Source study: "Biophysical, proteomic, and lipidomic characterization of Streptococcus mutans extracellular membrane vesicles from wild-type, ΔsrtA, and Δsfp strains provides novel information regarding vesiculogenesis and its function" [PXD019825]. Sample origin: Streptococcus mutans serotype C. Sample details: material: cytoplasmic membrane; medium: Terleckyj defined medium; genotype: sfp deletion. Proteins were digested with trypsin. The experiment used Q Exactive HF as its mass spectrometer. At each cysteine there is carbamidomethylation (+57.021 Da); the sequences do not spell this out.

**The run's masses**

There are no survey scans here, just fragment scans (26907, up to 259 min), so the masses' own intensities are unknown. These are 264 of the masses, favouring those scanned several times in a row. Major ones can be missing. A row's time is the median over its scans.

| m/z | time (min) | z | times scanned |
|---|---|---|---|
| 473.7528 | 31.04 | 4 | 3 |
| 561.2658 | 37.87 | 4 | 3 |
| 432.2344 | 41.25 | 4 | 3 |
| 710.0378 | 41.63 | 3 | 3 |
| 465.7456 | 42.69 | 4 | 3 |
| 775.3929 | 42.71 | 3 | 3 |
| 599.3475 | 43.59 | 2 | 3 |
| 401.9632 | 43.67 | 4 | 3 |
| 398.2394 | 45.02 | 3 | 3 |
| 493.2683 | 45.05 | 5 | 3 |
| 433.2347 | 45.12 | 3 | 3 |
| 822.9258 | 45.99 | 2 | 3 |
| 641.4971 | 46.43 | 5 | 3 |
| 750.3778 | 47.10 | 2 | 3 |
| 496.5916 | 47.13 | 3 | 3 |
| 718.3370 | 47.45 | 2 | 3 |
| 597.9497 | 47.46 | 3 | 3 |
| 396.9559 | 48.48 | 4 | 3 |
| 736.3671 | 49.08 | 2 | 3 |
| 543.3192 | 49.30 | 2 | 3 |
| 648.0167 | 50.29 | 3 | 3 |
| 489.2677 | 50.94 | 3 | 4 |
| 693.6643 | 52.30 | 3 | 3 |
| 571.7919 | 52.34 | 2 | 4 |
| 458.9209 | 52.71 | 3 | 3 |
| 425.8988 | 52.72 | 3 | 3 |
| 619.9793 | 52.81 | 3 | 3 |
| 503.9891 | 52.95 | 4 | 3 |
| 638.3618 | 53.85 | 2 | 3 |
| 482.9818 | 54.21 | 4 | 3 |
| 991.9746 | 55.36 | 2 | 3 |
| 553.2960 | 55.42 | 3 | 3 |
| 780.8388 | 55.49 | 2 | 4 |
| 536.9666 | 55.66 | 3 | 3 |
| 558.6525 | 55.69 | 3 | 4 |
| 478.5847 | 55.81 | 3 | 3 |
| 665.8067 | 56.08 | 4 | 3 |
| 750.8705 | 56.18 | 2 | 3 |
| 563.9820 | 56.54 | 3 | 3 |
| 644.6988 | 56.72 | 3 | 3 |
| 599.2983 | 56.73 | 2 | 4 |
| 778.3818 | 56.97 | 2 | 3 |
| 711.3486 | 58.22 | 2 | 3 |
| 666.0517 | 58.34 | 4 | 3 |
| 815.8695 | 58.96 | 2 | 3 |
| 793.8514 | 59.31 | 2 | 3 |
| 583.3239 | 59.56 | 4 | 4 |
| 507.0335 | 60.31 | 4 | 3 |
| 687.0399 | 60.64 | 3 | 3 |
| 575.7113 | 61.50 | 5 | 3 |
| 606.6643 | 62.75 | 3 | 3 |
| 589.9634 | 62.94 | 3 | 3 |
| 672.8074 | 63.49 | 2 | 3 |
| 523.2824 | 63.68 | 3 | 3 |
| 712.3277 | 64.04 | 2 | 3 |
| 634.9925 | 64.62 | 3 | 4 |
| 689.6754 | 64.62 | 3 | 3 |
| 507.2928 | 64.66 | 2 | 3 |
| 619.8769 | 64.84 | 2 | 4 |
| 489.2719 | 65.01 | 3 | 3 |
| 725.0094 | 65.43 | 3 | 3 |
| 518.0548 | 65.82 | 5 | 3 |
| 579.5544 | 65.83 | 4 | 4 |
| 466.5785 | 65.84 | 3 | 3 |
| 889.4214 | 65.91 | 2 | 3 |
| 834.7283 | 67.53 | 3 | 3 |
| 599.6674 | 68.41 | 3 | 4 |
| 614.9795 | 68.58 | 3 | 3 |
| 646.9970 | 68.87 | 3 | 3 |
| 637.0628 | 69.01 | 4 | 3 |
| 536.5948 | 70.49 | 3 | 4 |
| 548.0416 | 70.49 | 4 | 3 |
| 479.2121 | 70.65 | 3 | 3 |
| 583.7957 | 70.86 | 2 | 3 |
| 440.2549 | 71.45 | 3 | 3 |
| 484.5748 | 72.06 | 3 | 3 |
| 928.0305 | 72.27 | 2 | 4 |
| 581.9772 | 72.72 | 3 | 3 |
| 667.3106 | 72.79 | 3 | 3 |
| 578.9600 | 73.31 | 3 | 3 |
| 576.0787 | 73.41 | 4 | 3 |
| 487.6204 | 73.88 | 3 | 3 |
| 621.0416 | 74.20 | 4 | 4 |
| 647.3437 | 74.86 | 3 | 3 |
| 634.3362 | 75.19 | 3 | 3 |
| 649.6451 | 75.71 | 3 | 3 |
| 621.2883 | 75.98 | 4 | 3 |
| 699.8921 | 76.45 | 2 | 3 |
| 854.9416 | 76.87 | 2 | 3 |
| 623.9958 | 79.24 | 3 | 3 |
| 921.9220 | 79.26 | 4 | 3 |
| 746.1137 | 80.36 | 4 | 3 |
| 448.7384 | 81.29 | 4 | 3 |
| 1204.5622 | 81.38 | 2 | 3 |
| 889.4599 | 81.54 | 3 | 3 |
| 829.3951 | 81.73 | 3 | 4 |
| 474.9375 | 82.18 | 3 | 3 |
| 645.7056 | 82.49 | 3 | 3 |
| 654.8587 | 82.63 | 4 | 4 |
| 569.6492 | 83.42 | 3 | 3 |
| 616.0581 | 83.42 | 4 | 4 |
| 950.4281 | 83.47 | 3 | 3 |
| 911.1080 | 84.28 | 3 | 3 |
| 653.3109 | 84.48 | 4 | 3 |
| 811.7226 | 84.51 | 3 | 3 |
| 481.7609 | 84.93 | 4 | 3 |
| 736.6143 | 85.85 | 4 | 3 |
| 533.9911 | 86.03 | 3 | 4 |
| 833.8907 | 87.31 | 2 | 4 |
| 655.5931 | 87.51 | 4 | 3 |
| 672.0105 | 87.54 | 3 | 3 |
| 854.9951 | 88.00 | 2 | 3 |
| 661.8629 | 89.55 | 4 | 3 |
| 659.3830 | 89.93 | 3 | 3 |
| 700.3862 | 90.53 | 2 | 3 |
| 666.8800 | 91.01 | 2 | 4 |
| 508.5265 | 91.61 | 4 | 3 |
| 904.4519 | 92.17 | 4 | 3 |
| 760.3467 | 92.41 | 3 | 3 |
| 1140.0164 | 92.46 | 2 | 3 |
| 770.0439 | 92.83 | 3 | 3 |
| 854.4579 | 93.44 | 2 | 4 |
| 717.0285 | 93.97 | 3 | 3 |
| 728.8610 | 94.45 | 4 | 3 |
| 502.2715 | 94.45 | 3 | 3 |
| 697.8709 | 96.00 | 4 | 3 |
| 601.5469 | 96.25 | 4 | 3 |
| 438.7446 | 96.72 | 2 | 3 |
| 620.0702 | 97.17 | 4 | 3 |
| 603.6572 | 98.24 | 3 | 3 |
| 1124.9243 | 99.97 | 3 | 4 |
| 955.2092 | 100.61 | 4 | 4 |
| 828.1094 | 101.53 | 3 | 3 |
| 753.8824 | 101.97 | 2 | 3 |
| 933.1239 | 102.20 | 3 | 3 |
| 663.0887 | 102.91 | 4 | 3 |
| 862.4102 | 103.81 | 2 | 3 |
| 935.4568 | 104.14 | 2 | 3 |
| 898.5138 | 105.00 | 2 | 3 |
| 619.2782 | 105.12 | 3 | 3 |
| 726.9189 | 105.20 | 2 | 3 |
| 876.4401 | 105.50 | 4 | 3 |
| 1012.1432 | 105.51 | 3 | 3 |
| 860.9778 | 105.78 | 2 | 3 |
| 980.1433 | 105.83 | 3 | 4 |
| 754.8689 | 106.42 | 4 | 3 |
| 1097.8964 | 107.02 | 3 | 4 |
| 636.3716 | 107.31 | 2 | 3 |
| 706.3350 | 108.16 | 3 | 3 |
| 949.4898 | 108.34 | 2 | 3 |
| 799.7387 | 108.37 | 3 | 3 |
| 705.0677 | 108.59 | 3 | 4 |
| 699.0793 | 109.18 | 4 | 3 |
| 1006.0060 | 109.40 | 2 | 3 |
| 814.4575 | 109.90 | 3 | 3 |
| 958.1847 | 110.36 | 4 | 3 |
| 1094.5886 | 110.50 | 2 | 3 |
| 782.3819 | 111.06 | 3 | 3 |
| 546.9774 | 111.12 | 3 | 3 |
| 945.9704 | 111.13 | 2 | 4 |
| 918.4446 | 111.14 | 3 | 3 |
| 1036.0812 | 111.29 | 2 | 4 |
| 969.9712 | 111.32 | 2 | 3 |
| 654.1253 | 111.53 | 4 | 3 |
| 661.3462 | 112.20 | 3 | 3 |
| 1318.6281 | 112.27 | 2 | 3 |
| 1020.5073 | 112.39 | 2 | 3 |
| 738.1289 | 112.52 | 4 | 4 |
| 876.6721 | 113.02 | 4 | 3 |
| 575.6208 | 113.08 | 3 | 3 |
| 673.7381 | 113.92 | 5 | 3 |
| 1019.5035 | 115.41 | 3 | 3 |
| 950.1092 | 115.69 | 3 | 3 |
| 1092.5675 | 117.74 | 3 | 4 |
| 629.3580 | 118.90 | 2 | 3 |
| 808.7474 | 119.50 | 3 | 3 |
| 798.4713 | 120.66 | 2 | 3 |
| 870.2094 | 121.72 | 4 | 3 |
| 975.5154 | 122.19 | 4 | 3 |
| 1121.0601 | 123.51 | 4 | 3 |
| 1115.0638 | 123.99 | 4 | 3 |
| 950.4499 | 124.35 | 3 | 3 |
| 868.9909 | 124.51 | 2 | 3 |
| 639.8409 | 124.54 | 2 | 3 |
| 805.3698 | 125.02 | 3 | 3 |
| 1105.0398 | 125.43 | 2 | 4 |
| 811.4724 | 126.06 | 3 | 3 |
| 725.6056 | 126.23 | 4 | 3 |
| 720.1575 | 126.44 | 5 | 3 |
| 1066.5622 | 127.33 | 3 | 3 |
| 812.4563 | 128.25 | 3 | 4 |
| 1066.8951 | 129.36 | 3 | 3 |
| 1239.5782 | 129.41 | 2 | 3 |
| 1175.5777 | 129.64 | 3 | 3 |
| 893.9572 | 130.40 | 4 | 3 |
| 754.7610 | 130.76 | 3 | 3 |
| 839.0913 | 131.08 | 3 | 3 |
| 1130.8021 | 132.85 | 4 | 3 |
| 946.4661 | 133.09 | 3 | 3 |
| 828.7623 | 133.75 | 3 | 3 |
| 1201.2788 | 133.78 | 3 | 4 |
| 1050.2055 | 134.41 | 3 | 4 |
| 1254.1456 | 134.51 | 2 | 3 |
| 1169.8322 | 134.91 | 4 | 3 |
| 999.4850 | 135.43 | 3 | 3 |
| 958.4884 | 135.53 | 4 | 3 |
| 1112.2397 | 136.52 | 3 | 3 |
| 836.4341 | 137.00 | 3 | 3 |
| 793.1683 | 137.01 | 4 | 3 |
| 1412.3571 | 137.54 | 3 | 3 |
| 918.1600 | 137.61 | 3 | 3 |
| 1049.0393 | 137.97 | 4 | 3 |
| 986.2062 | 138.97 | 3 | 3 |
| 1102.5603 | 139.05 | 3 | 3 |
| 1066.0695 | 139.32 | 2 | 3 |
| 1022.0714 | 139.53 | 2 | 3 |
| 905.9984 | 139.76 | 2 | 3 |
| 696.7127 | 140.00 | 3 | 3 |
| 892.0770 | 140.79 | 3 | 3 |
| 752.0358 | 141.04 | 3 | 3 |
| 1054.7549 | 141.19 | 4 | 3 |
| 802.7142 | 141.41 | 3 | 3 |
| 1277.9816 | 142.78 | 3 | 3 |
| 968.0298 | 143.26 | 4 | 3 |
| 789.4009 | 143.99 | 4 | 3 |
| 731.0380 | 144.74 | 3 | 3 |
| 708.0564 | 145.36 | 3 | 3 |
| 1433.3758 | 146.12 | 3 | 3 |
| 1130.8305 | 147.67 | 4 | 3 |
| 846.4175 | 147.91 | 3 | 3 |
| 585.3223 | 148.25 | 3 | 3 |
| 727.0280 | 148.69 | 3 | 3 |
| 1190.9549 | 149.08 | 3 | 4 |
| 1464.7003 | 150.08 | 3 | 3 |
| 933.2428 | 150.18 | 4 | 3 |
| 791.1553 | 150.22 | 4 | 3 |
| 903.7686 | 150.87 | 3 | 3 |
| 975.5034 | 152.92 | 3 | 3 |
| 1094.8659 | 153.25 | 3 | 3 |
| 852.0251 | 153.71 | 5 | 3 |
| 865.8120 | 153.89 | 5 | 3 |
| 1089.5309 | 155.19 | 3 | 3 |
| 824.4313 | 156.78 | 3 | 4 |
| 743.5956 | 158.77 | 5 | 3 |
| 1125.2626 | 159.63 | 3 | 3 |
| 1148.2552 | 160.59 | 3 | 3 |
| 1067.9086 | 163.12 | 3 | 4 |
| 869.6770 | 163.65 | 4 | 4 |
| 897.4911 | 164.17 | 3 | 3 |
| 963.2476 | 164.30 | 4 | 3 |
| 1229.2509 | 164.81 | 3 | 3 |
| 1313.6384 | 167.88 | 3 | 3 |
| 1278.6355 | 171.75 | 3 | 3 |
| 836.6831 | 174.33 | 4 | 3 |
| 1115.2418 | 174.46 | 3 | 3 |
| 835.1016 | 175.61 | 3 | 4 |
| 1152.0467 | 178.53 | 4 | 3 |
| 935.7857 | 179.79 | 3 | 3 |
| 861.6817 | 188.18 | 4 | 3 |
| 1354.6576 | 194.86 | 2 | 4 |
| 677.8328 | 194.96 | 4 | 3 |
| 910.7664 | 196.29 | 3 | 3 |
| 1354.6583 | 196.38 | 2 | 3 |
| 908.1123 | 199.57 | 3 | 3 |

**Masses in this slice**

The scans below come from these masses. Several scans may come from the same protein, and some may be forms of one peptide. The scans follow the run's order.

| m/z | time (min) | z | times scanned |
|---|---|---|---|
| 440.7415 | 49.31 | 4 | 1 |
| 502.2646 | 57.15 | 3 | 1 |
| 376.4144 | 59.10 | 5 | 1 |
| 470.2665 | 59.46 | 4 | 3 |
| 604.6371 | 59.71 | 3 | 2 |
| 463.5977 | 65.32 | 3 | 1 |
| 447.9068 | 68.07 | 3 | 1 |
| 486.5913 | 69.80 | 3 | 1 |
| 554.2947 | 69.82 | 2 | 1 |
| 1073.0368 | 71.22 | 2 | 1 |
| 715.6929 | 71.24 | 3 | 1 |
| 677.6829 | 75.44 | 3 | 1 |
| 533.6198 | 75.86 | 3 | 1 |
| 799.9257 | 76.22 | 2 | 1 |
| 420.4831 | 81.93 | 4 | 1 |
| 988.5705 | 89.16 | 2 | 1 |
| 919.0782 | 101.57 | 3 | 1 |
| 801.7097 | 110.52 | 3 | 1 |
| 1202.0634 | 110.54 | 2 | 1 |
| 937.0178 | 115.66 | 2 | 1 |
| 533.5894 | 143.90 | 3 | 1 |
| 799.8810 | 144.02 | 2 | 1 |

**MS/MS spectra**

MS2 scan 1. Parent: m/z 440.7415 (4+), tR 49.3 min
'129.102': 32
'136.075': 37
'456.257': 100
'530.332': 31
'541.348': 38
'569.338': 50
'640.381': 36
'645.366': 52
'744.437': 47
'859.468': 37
Fragment annotation:
  129.102 y1-H2O
  456.257 b4
  530.332 y4
  541.348 a5
  569.338 b5
  640.381 b6
  645.366 y5
  744.437 y6
  859.468 y7
Peptide: VREALANFDVDNLRK, probability 99%
From: Histidinol-phosphate aminotransferase (hisC, Q8DTQ4)

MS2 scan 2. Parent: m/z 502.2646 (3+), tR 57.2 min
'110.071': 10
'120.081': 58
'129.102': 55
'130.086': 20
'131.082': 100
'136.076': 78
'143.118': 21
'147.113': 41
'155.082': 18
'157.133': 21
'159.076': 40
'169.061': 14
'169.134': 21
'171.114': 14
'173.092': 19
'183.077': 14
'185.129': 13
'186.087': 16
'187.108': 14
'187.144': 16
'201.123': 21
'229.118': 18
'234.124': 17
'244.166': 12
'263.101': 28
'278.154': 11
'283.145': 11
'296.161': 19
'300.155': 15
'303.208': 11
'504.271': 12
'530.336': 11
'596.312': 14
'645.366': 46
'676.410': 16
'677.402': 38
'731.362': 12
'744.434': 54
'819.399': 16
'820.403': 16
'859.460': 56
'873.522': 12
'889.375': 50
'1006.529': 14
Compared with scan 1, the neutral mass is about 255.16 Da lighter. The peaks in common include that scan's y4, y5, y6 and y7.
Fragment annotation:
  120.081 imm(F)
  129.102 y1-H2O
  130.086 y1-NH3
  147.113 y1
  173.092 a2
  183.077 b2-H2O
  296.161 b3-H2O
  303.208 y2
  530.336 y4
  596.312 y10(2+)
  645.366 y5
  744.434 y6
  859.460 y7
  1006.529 y8
Peptide: EALANFDVDNLRK, probability 99%
From: Histidinol-phosphate aminotransferase (hisC, Q8DTQ4)

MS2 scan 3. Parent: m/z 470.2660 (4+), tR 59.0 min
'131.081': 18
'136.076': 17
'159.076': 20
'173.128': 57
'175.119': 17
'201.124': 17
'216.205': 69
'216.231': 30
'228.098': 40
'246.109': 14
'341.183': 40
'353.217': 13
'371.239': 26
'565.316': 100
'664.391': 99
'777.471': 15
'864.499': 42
Fragment annotation:
  131.081 int SA-CO
  159.076 int SA
  173.128 int TV-CO
  175.119 y1
  201.124 int TV
  228.098 int SAS-H2O
  246.109 int SAS
  371.239 y3
  565.316 y5
  664.391 y6
  777.471 y7
  864.499 y8
Peptide: AKDIDTVISASIVGHPVR, probability 90%
From: Probable nitronate monooxygenase (fabK, A0AAX1K2D7)

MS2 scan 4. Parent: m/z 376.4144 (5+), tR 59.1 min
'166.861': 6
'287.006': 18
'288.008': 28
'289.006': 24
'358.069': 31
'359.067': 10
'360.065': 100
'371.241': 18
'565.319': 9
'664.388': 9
The same neutral mass as scan 3, at another charge and at about the same time. Recurring here: scan 3's y3, y5 and y6.
Fragment annotation:
  371.241 y3
  565.319 y5
  664.388 y6
Peptide: AKDIDTVISASIVGHPVR, probability 60%
From: Probable nitronate monooxygenase (fabK, A0AAX1K2D7), if the peptide is right

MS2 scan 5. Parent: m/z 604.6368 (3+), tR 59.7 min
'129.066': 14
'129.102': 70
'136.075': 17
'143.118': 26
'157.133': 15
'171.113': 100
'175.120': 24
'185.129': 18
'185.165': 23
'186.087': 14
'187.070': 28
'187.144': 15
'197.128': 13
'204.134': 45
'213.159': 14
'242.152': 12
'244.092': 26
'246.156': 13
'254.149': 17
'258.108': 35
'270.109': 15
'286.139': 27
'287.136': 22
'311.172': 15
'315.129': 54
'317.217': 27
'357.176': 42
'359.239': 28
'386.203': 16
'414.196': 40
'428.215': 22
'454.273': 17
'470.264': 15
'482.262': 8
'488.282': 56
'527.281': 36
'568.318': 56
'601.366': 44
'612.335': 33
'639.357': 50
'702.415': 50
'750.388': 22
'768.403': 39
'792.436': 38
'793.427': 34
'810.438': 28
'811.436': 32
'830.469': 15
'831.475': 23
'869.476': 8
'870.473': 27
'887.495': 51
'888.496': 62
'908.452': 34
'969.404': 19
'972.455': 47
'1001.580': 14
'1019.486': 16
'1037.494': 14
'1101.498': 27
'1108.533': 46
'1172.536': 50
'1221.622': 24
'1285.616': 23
Fragment annotation:
  129.102 y1-H2O
  143.118 a2
  171.113 b2
  186.087 int AGG
  204.134 y2
  242.152 b3
  244.092 int GAD
  258.108 int ADA
  286.139 int DAV
  315.129 int GADA
  317.217 y3
  357.176 b4
  428.215 b5
  454.273 y4
  527.281 b6
  568.318 y6
  639.357 y7
  750.388 y8-H2O
  768.403 y8
  908.452 y10-CH4SO
  972.455 y10
  1037.494 y11-CH4SO
  1101.498 y11
  1108.533 y12-CH4SO
  1172.536 y12
  1221.622 y13-CH4SO
  1285.616 y13
Peptide: LGADAVIAEGM[+15.9949]EAGGHIGK, probability 99%
From: Probable nitronate monooxygenase (fabK, A0AAX1K2D7)

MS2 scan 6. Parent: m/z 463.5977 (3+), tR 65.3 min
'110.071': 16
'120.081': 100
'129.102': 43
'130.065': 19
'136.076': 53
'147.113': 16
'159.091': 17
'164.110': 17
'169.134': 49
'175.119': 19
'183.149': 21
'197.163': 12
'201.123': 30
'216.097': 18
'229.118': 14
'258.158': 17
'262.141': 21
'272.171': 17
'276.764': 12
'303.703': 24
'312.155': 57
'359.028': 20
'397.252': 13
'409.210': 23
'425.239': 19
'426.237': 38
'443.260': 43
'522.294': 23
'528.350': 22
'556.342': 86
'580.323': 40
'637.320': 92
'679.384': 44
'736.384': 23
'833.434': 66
Fragment annotation:
  120.081 imm(F)
  129.102 y1-H2O
  147.113 y1
  201.123 int DI-CO
  216.097 int SQ
  229.118 int DI
  262.141 y2
  312.155 int PVD
  409.210 y3
  425.239 b8-H2O(2+)
  426.237 b4-NH3
  443.260 b4
  522.294 y4
  528.350 a5
  556.342 b5
  637.320 y5
  736.384 y6
  833.434 y7
Peptide: KVSQLPVDIFDK, probability 99%
From: ABC transporter substrate-binding protein (IGS65_001420, A0AAX1K2Z9)

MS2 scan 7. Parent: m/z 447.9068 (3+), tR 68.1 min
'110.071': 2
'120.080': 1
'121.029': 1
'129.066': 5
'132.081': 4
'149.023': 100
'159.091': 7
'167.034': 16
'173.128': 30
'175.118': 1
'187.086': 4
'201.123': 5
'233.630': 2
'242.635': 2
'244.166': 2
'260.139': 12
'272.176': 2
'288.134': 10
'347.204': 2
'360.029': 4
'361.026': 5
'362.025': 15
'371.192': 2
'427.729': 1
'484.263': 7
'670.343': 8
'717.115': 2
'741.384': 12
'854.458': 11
Fragment annotation:
  110.071 imm(H)
  159.091 imm(W)
  173.128 a2
  175.118 y1
  201.123 b2
  233.630 y4-H2O(2+)
  242.635 y4(2+)
  347.204 y3
  371.192 y6(2+)
  427.729 y7(2+)
  484.263 y4
  670.343 y5
  741.384 y6
  854.458 y7
Peptide: SLTWLAWHTAR, probability 99%
From: DinB-like domain-containing protein (SMU_1615c, Q8DSY9)

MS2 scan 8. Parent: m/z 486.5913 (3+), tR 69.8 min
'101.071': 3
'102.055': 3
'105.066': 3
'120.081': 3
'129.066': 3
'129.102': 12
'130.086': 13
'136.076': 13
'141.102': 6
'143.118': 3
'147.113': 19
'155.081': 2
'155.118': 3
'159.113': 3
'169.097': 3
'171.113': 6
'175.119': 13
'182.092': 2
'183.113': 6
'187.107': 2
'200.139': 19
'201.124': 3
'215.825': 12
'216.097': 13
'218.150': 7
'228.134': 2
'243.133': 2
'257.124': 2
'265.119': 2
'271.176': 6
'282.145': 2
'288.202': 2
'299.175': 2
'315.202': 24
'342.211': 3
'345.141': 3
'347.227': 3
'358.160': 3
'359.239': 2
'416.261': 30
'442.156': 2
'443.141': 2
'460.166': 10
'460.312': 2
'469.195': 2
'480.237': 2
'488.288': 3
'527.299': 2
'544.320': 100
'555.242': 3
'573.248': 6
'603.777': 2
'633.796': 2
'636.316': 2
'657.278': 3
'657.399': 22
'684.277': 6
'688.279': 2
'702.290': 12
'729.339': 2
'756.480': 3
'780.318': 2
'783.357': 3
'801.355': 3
Fragment annotation:
  101.071 imm(Q)
  102.055 imm(E)
  129.066 int GA
  143.118 int LG-CO
  171.113 int LG
  175.119 y1
  216.097 b2
  243.133 int IE
  257.124 int GAGA
  271.176 y2-NH3
  288.202 y2
  342.211 y3-NH3
  345.141 b3
  358.160 int EDI
  359.239 y3
  416.261 y4
  442.156 b4-H2O
  443.141 b4-NH3
  460.166 b4
  527.299 y6-NH3
  544.320 y6
  555.242 b5-H2O
  573.248 b5
  657.399 y7
  684.277 b6-H2O
  702.290 b6
  756.480 y8
  783.357 b7-H2O
  801.355 b7
Peptide: SQEDIEVLGAGALR, probability 99%
From: Probable nitronate monooxygenase (fabK, A0AAX1K2D7)

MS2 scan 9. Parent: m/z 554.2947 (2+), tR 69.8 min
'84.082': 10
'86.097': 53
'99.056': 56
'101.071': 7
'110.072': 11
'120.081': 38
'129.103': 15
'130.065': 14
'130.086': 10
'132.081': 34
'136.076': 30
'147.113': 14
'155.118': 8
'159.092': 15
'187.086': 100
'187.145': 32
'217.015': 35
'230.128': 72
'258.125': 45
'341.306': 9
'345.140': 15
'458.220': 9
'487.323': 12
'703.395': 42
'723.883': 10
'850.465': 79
Fragment annotation:
  84.082 imm(K-NH3)
  86.097 imm(L/I)
  101.071 imm(Q)
  120.081 imm(F)
  129.103 y1-H2O
  130.086 y1-NH3
  147.113 y1
  159.092 imm(W)
  230.128 a2
  258.125 b2
  345.140 int SEQ
  458.220 int SEQL
  487.323 y4
  703.395 y6
  850.465 y7
Peptide: AWFSEQLVK, probability 99%
From: Histidinol-phosphate aminotransferase (hisC, Q8DTQ4)

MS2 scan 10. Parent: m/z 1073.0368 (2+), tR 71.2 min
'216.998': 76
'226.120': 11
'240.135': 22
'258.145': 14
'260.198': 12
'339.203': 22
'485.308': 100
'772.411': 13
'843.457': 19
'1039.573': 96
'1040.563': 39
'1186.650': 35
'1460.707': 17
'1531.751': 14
Fragment annotation:
  226.120 int PQ
  240.135 b3-H2O
  258.145 b3
  260.198 y2
  339.203 b4-H2O
  485.308 y4
  772.411 y7
  843.457 y8
  1039.573 y10
  1186.650 y11
  1460.707 y13
  1531.751 y14
Peptide: GVTVEQANCFPVADTAPQIK, probability 90%
From: DinB-like domain-containing protein (SMU_1615c, Q8DSY9)

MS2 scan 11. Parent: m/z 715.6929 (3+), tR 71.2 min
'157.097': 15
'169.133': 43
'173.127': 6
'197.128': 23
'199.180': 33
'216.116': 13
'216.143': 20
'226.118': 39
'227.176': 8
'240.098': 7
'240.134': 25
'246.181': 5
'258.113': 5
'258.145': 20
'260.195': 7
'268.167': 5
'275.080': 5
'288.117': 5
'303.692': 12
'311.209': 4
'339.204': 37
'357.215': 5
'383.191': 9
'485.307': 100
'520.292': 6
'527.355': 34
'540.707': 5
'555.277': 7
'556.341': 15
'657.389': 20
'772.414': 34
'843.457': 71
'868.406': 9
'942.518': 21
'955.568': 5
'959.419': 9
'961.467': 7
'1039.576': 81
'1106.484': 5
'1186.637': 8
Same neutral mass as scan 10, in a different charge state and at about the same time. Shared peaks include that scan's b3, y2, y4, y7, y8, y10 and y11.
Fragment annotation:
  157.097 b2
  169.133 int PV-CO
  197.128 int PV
  226.118 int PQ
  240.134 b3-H2O
  258.145 b3
  260.195 y2
  275.080 int NC
  288.117 int ADT
  339.204 b4-H2O
  357.215 b4
  383.191 int PVAD
  485.307 y4
  520.292 y10(2+)
  555.277 int PVADTA
  556.341 y5
  657.389 y6
  772.414 y7
  843.457 y8
  942.518 y9
  959.419 b9
  1039.576 y10
  1106.484 b10
  1186.637 y11
Peptide: GVTVEQANCFPVADTAPQIK, probability 99%
From: DinB-like domain-containing protein (SMU_1615c, Q8DSY9)

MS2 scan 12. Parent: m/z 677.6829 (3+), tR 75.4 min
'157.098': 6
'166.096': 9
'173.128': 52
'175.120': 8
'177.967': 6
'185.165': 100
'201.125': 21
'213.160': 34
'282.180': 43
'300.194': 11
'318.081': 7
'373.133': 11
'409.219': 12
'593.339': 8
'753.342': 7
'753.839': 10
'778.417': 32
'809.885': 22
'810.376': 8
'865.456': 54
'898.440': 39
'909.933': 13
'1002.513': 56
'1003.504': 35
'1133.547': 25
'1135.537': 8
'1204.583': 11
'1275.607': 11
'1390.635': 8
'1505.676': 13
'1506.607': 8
Fragment annotation:
  173.128 int SI-CO
  175.120 y1
  185.165 a2
  201.125 int SI
  213.160 b2
  282.180 b3-H2O
  300.194 b3
  373.133 int DDAA
  409.219 y3
  593.339 y5
  753.342 y14(2+)
  753.839 y14(2+) isotope
  778.417 y7
  809.885 y15(2+)
  865.456 y8
  909.933 y17(2+)
  1002.513 y9
  1133.547 y10
  1204.583 y11
  1275.607 y12
  1390.635 y13
  1505.676 y14
Peptide: LVSIIDDAAMHSGQAIYAR, probability 99%
From: DinB-like domain-containing protein (SMU_1615c, Q8DSY9)

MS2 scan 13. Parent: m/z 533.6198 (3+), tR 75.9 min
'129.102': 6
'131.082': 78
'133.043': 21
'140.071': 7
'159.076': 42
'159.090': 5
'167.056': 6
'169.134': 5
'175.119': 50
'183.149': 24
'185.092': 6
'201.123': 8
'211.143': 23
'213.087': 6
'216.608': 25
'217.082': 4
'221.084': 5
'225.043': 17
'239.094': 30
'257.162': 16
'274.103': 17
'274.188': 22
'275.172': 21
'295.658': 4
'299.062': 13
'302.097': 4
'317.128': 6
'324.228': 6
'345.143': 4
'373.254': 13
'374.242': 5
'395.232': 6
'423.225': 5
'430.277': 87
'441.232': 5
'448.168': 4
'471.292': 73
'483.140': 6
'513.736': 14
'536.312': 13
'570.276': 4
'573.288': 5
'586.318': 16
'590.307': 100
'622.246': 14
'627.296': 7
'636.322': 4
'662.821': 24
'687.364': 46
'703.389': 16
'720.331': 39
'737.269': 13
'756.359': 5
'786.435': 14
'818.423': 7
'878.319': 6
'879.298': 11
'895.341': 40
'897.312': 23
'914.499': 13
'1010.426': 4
Fragment annotation:
  129.102 y1-H2O
  201.123 y2-NH3
  213.087 b2-H2O
  257.162 y3-H2O
  275.172 y3
  374.242 y4
  423.225 b4-H2O
  441.232 b4
  471.292 y5
  536.312 b5-H2O
  586.318 y6
  687.364 y7
  786.435 y8
  914.499 y10
Peptide: ETPIIMGAVTDPVGAK, probability 99%
From: ABC transporter substrate-binding protein (IGS65_001420, A0AAX1K2Z9)

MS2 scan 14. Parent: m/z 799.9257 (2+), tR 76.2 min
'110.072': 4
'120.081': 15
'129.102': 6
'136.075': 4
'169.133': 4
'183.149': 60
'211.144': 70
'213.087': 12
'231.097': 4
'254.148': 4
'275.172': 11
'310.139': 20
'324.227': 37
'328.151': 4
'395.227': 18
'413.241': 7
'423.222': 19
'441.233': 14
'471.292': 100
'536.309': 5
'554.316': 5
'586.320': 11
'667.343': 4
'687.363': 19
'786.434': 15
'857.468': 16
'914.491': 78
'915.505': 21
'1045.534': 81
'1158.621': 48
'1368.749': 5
The same neutral mass as scan 13, at another charge and at about the same time. Recurring here: scan 13's b4, y3, y5, y6, y7, y8 and y10.
Fragment annotation:
  129.102 y1-H2O
  183.149 int PI-CO
  211.144 int PI
  213.087 b2-H2O
  231.097 b2
  254.148 int PVG
  275.172 y3
  310.139 b3-H2O
  324.227 int PII
  328.151 b3
  413.241 a4
  423.222 b4-H2O
  441.233 b4
  471.292 y5
  536.309 b5-H2O
  554.316 b5
  586.320 y6
  667.343 b6-H2O
  687.363 y7
  786.434 y8
  857.468 y9
  914.491 y10
  1045.534 y11
  1158.621 y12
  1368.749 y14
Peptide: ETPIIMGAVTDPVGAK, probability 99%
From: ABC transporter substrate-binding protein (IGS65_001420, A0AAX1K2Z9)

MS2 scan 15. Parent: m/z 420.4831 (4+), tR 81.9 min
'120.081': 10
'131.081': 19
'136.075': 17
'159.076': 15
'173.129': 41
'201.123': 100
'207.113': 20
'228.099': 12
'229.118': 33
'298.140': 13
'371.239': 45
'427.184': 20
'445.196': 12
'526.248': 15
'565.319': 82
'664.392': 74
Against scan 3, the neutral mass is about 199.13 Da lighter. Shared peaks include scan 3's y3, y5 and y6.
Fragment annotation:
  131.081 int SA-CO
  159.076 int SA
  201.123 a2
  229.118 b2
  371.239 y3
  427.184 b4-H2O
  445.196 b4
  526.248 b5-H2O
  565.319 y5
  664.392 y6
Peptide: DIDTVISASIVGHPVR, probability 90%
From: Probable nitronate monooxygenase (fabK, A0AAX1K2D7)

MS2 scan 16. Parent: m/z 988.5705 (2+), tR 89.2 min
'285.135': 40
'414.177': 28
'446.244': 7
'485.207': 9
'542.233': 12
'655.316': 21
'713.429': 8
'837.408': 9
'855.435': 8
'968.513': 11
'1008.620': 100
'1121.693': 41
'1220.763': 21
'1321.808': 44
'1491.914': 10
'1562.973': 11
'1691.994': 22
Fragment annotation:
  285.135 b2
  414.177 b3
  485.207 b4
  542.233 b5
  655.316 b6
  713.429 y7
  837.408 b8-H2O
  855.435 b8
  968.513 b9
  1008.620 y10
  1121.693 y11
  1220.763 y12
  1321.808 y13
  1491.914 y15
  1562.973 y16
  1691.994 y17
Peptide: FHEAGITVIPVVPSVALAR, probability 99%
From: Probable nitronate monooxygenase (fabK, A0AAX1K2D7)

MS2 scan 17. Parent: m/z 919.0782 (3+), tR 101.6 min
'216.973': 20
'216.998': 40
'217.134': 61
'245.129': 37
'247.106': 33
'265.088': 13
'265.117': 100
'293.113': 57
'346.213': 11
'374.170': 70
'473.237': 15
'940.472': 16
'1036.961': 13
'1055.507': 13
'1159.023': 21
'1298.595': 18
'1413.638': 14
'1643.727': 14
Fragment annotation:
  217.134 int FP-CO
  245.129 int FP
  265.117 a2
  293.113 b2
  346.213 y3
  374.170 int PFE
  473.237 int PFEV
  940.472 y8
  1055.507 y9
  1298.595 y11
  1413.638 y12
  1643.727 y14
Peptide: EYFPFEVAETEDGWDHSLEQAQK, probability 90%
From: DinB-like domain-containing protein (SMU_1615c, Q8DSY9)

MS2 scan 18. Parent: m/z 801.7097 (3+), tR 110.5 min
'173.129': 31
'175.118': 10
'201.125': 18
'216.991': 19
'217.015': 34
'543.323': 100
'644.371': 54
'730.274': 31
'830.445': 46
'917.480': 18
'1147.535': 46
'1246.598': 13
Fragment annotation:
  173.129 a2
  175.118 y1
  201.125 b2
  543.323 y5
  644.371 y6
  830.445 y7
  917.480 y8
  1147.535 y10
  1246.598 y11
Peptide: SLNPECLDDIVDDSWTPAVTR, probability 90%
From: DinB-like domain-containing protein (SMU_1615c, Q8DSY9)

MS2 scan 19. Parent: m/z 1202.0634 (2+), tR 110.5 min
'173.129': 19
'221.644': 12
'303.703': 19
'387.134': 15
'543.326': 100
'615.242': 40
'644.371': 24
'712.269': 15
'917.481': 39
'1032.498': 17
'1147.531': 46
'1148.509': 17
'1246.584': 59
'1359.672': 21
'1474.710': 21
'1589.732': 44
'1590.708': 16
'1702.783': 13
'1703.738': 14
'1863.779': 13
The same neutral mass as scan 18, in a different charge state and at about the same time. Recurring here: scan 18's y5, y6, y8, y10 and y11.
Fragment annotation:
  173.129 a2
  387.134 int PEC
  543.326 y5
  615.242 int PECLD
  644.371 y6
  917.481 y8
  1032.498 y9
  1147.531 y10
  1246.584 y11
  1359.672 y12
  1474.710 y13
  1589.732 y14
Peptide: SLNPECLDDIVDDSWTPAVTR, probability 90%
From: DinB-like domain-containing protein (SMU_1615c, Q8DSY9)

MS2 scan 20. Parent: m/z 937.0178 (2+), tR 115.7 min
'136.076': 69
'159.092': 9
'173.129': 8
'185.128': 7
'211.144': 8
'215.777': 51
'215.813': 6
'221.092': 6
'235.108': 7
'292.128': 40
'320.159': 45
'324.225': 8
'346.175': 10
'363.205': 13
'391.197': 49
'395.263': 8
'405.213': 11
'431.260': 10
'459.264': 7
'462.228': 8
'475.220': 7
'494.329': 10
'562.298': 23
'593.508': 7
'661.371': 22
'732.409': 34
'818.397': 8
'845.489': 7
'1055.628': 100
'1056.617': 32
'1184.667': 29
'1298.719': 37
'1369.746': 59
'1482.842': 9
Fragment annotation:
  136.076 imm(Y)
  185.128 int AI
  211.144 int PL
  221.092 int GY
  235.108 int YA
  292.128 int GYA
  320.159 b3
  324.225 int PLI
  391.197 b4
  395.263 int PLIA
  405.213 int GYAI
  431.260 y4
  494.329 int PLIAV
  562.298 y5
  661.371 y6
  732.409 y7
  818.397 b8
  845.489 y8
  1055.628 y10
  1184.667 y11
  1298.719 y12
  1369.746 y13
  1482.842 y14
Peptide: VGYAIANEPLIAVMNAVK, probability 99%
From: Histidinol-phosphate aminotransferase (hisC, Q8DTQ4)

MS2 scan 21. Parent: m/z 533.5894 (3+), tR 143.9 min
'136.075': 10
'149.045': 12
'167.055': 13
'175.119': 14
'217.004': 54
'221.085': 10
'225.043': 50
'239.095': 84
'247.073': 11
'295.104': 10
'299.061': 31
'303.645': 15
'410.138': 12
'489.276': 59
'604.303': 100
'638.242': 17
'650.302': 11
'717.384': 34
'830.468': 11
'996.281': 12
Fragment annotation:
  136.075 imm(Y)
  175.119 y1
  247.073 b2
  410.138 b3
  489.276 y4
  604.303 y5
  638.242 b5
  717.384 y6
  830.468 y7
Peptide: MDYLDMLIDSLNR, probability 99%
From: DinB-like domain-containing protein (SMU_1615c, Q8DSY9)

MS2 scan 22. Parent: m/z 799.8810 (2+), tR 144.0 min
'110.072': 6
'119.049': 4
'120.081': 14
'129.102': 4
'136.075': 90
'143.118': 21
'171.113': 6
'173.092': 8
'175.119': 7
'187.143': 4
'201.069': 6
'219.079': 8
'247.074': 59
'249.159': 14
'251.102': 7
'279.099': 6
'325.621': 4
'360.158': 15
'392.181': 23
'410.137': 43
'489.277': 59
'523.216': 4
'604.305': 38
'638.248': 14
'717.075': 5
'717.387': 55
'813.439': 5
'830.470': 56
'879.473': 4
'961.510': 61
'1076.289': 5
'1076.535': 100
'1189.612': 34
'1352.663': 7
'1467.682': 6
The same neutral mass as scan 21, in a different charge state and at about the same time. Recurring here: that scan's b2, b3, b5, y1, y4, y5, y6 and y7.
Fragment annotation:
  136.075 imm(Y)
  175.119 y1
  219.079 a2
  247.074 b2
  251.102 int DY-CO
  279.099 int DY
  360.158 int LDM
  392.181 int DYL
  410.137 b3
  489.277 y4
  523.216 b4
  604.305 y5
  638.248 b5
  717.387 y6
  813.439 y7-NH3
  830.470 y7
  961.510 y8
  1076.535 y9
  1189.612 y10
Peptide: MDYLDMLIDSLNR, probability 99%
From: DinB-like domain-containing protein (SMU_1615c, Q8DSY9)

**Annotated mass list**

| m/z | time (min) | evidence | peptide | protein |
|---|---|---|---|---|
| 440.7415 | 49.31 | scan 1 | VREALANFDVDNLRK | hisC |
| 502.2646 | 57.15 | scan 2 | EALANFDVDNLRK | hisC |
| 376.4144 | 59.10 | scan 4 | AKDIDTVISASIVGHPVR (uncertain) | fabK, if the peptide is right |
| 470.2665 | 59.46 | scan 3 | AKDIDTVISASIVGHPVR | fabK |
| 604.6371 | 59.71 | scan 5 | LGADAVIAEGM[+15.9949]EAGGHIGK | fabK |
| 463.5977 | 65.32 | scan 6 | KVSQLPVDIFDK | ABC transporter substrate-binding protein (A0AAX1K2Z9) |
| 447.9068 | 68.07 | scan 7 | SLTWLAWHTAR | DinB-like domain-containing protein (Q8DSY9) |
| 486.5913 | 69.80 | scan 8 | SQEDIEVLGAGALR | fabK |
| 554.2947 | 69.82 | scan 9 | AWFSEQLVK | hisC |
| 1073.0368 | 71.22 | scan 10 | GVTVEQANCFPVADTAPQIK | DinB-like domain-containing protein (Q8DSY9) |
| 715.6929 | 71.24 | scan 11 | GVTVEQANCFPVADTAPQIK | DinB-like domain-containing protein (Q8DSY9) |
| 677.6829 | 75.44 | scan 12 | LVSIIDDAAMHSGQAIYAR | DinB-like domain-containing protein (Q8DSY9) |
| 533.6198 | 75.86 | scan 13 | ETPIIMGAVTDPVGAK | ABC transporter substrate-binding protein (A0AAX1K2Z9) |
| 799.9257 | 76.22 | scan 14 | ETPIIMGAVTDPVGAK | ABC transporter substrate-binding protein (A0AAX1K2Z9) |
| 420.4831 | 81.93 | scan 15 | DIDTVISASIVGHPVR | fabK |
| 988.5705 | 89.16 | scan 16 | FHEAGITVIPVVPSVALAR | fabK |
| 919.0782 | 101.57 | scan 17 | EYFPFEVAETEDGWDHSLEQAQK | DinB-like domain-containing protein (Q8DSY9) |
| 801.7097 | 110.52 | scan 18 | SLNPECLDDIVDDSWTPAVTR | DinB-like domain-containing protein (Q8DSY9) |
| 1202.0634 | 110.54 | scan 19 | SLNPECLDDIVDDSWTPAVTR | DinB-like domain-containing protein (Q8DSY9) |
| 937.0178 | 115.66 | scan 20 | VGYAIANEPLIAVMNAVK | hisC |
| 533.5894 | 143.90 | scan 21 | MDYLDMLIDSLNR | DinB-like domain-containing protein (Q8DSY9) |
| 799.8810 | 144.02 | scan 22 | MDYLDMLIDSLNR | DinB-like domain-containing protein (Q8DSY9) |

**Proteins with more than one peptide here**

- Scans 1, 2, 9 and 20: 4 peptides of Histidinol-phosphate aminotransferase (hisC, Q8DTQ4). These scans cover residues 38-52, 215-232 and 270-278 of its 349 residues.
- Scans 3, 5, 8, 15 and 16: 5 peptides of Probable nitronate monooxygenase (fabK, A0AAX1K2D7). These scans cover residues 106-124, 129-147, 213-230 and 253-266 of its 321 residues. Scan 4 may belong here too.
- Scans 6, 13 and 14: 2 peptides of ABC transporter substrate-binding protein (IGS65_001420, A0AAX1K2Z9). These scans cover residues 119-134 and 291-302 of its 333 residues.
- Scans 7, 10, 11, 12, 17, 18, 19, 21 and 22: 6 peptides of DinB-like domain-containing protein (SMU_1615c, Q8DSY9). These scans cover residues 1-13, 24-54, 77-99, 125-145 and 149-167 of its 174 residues.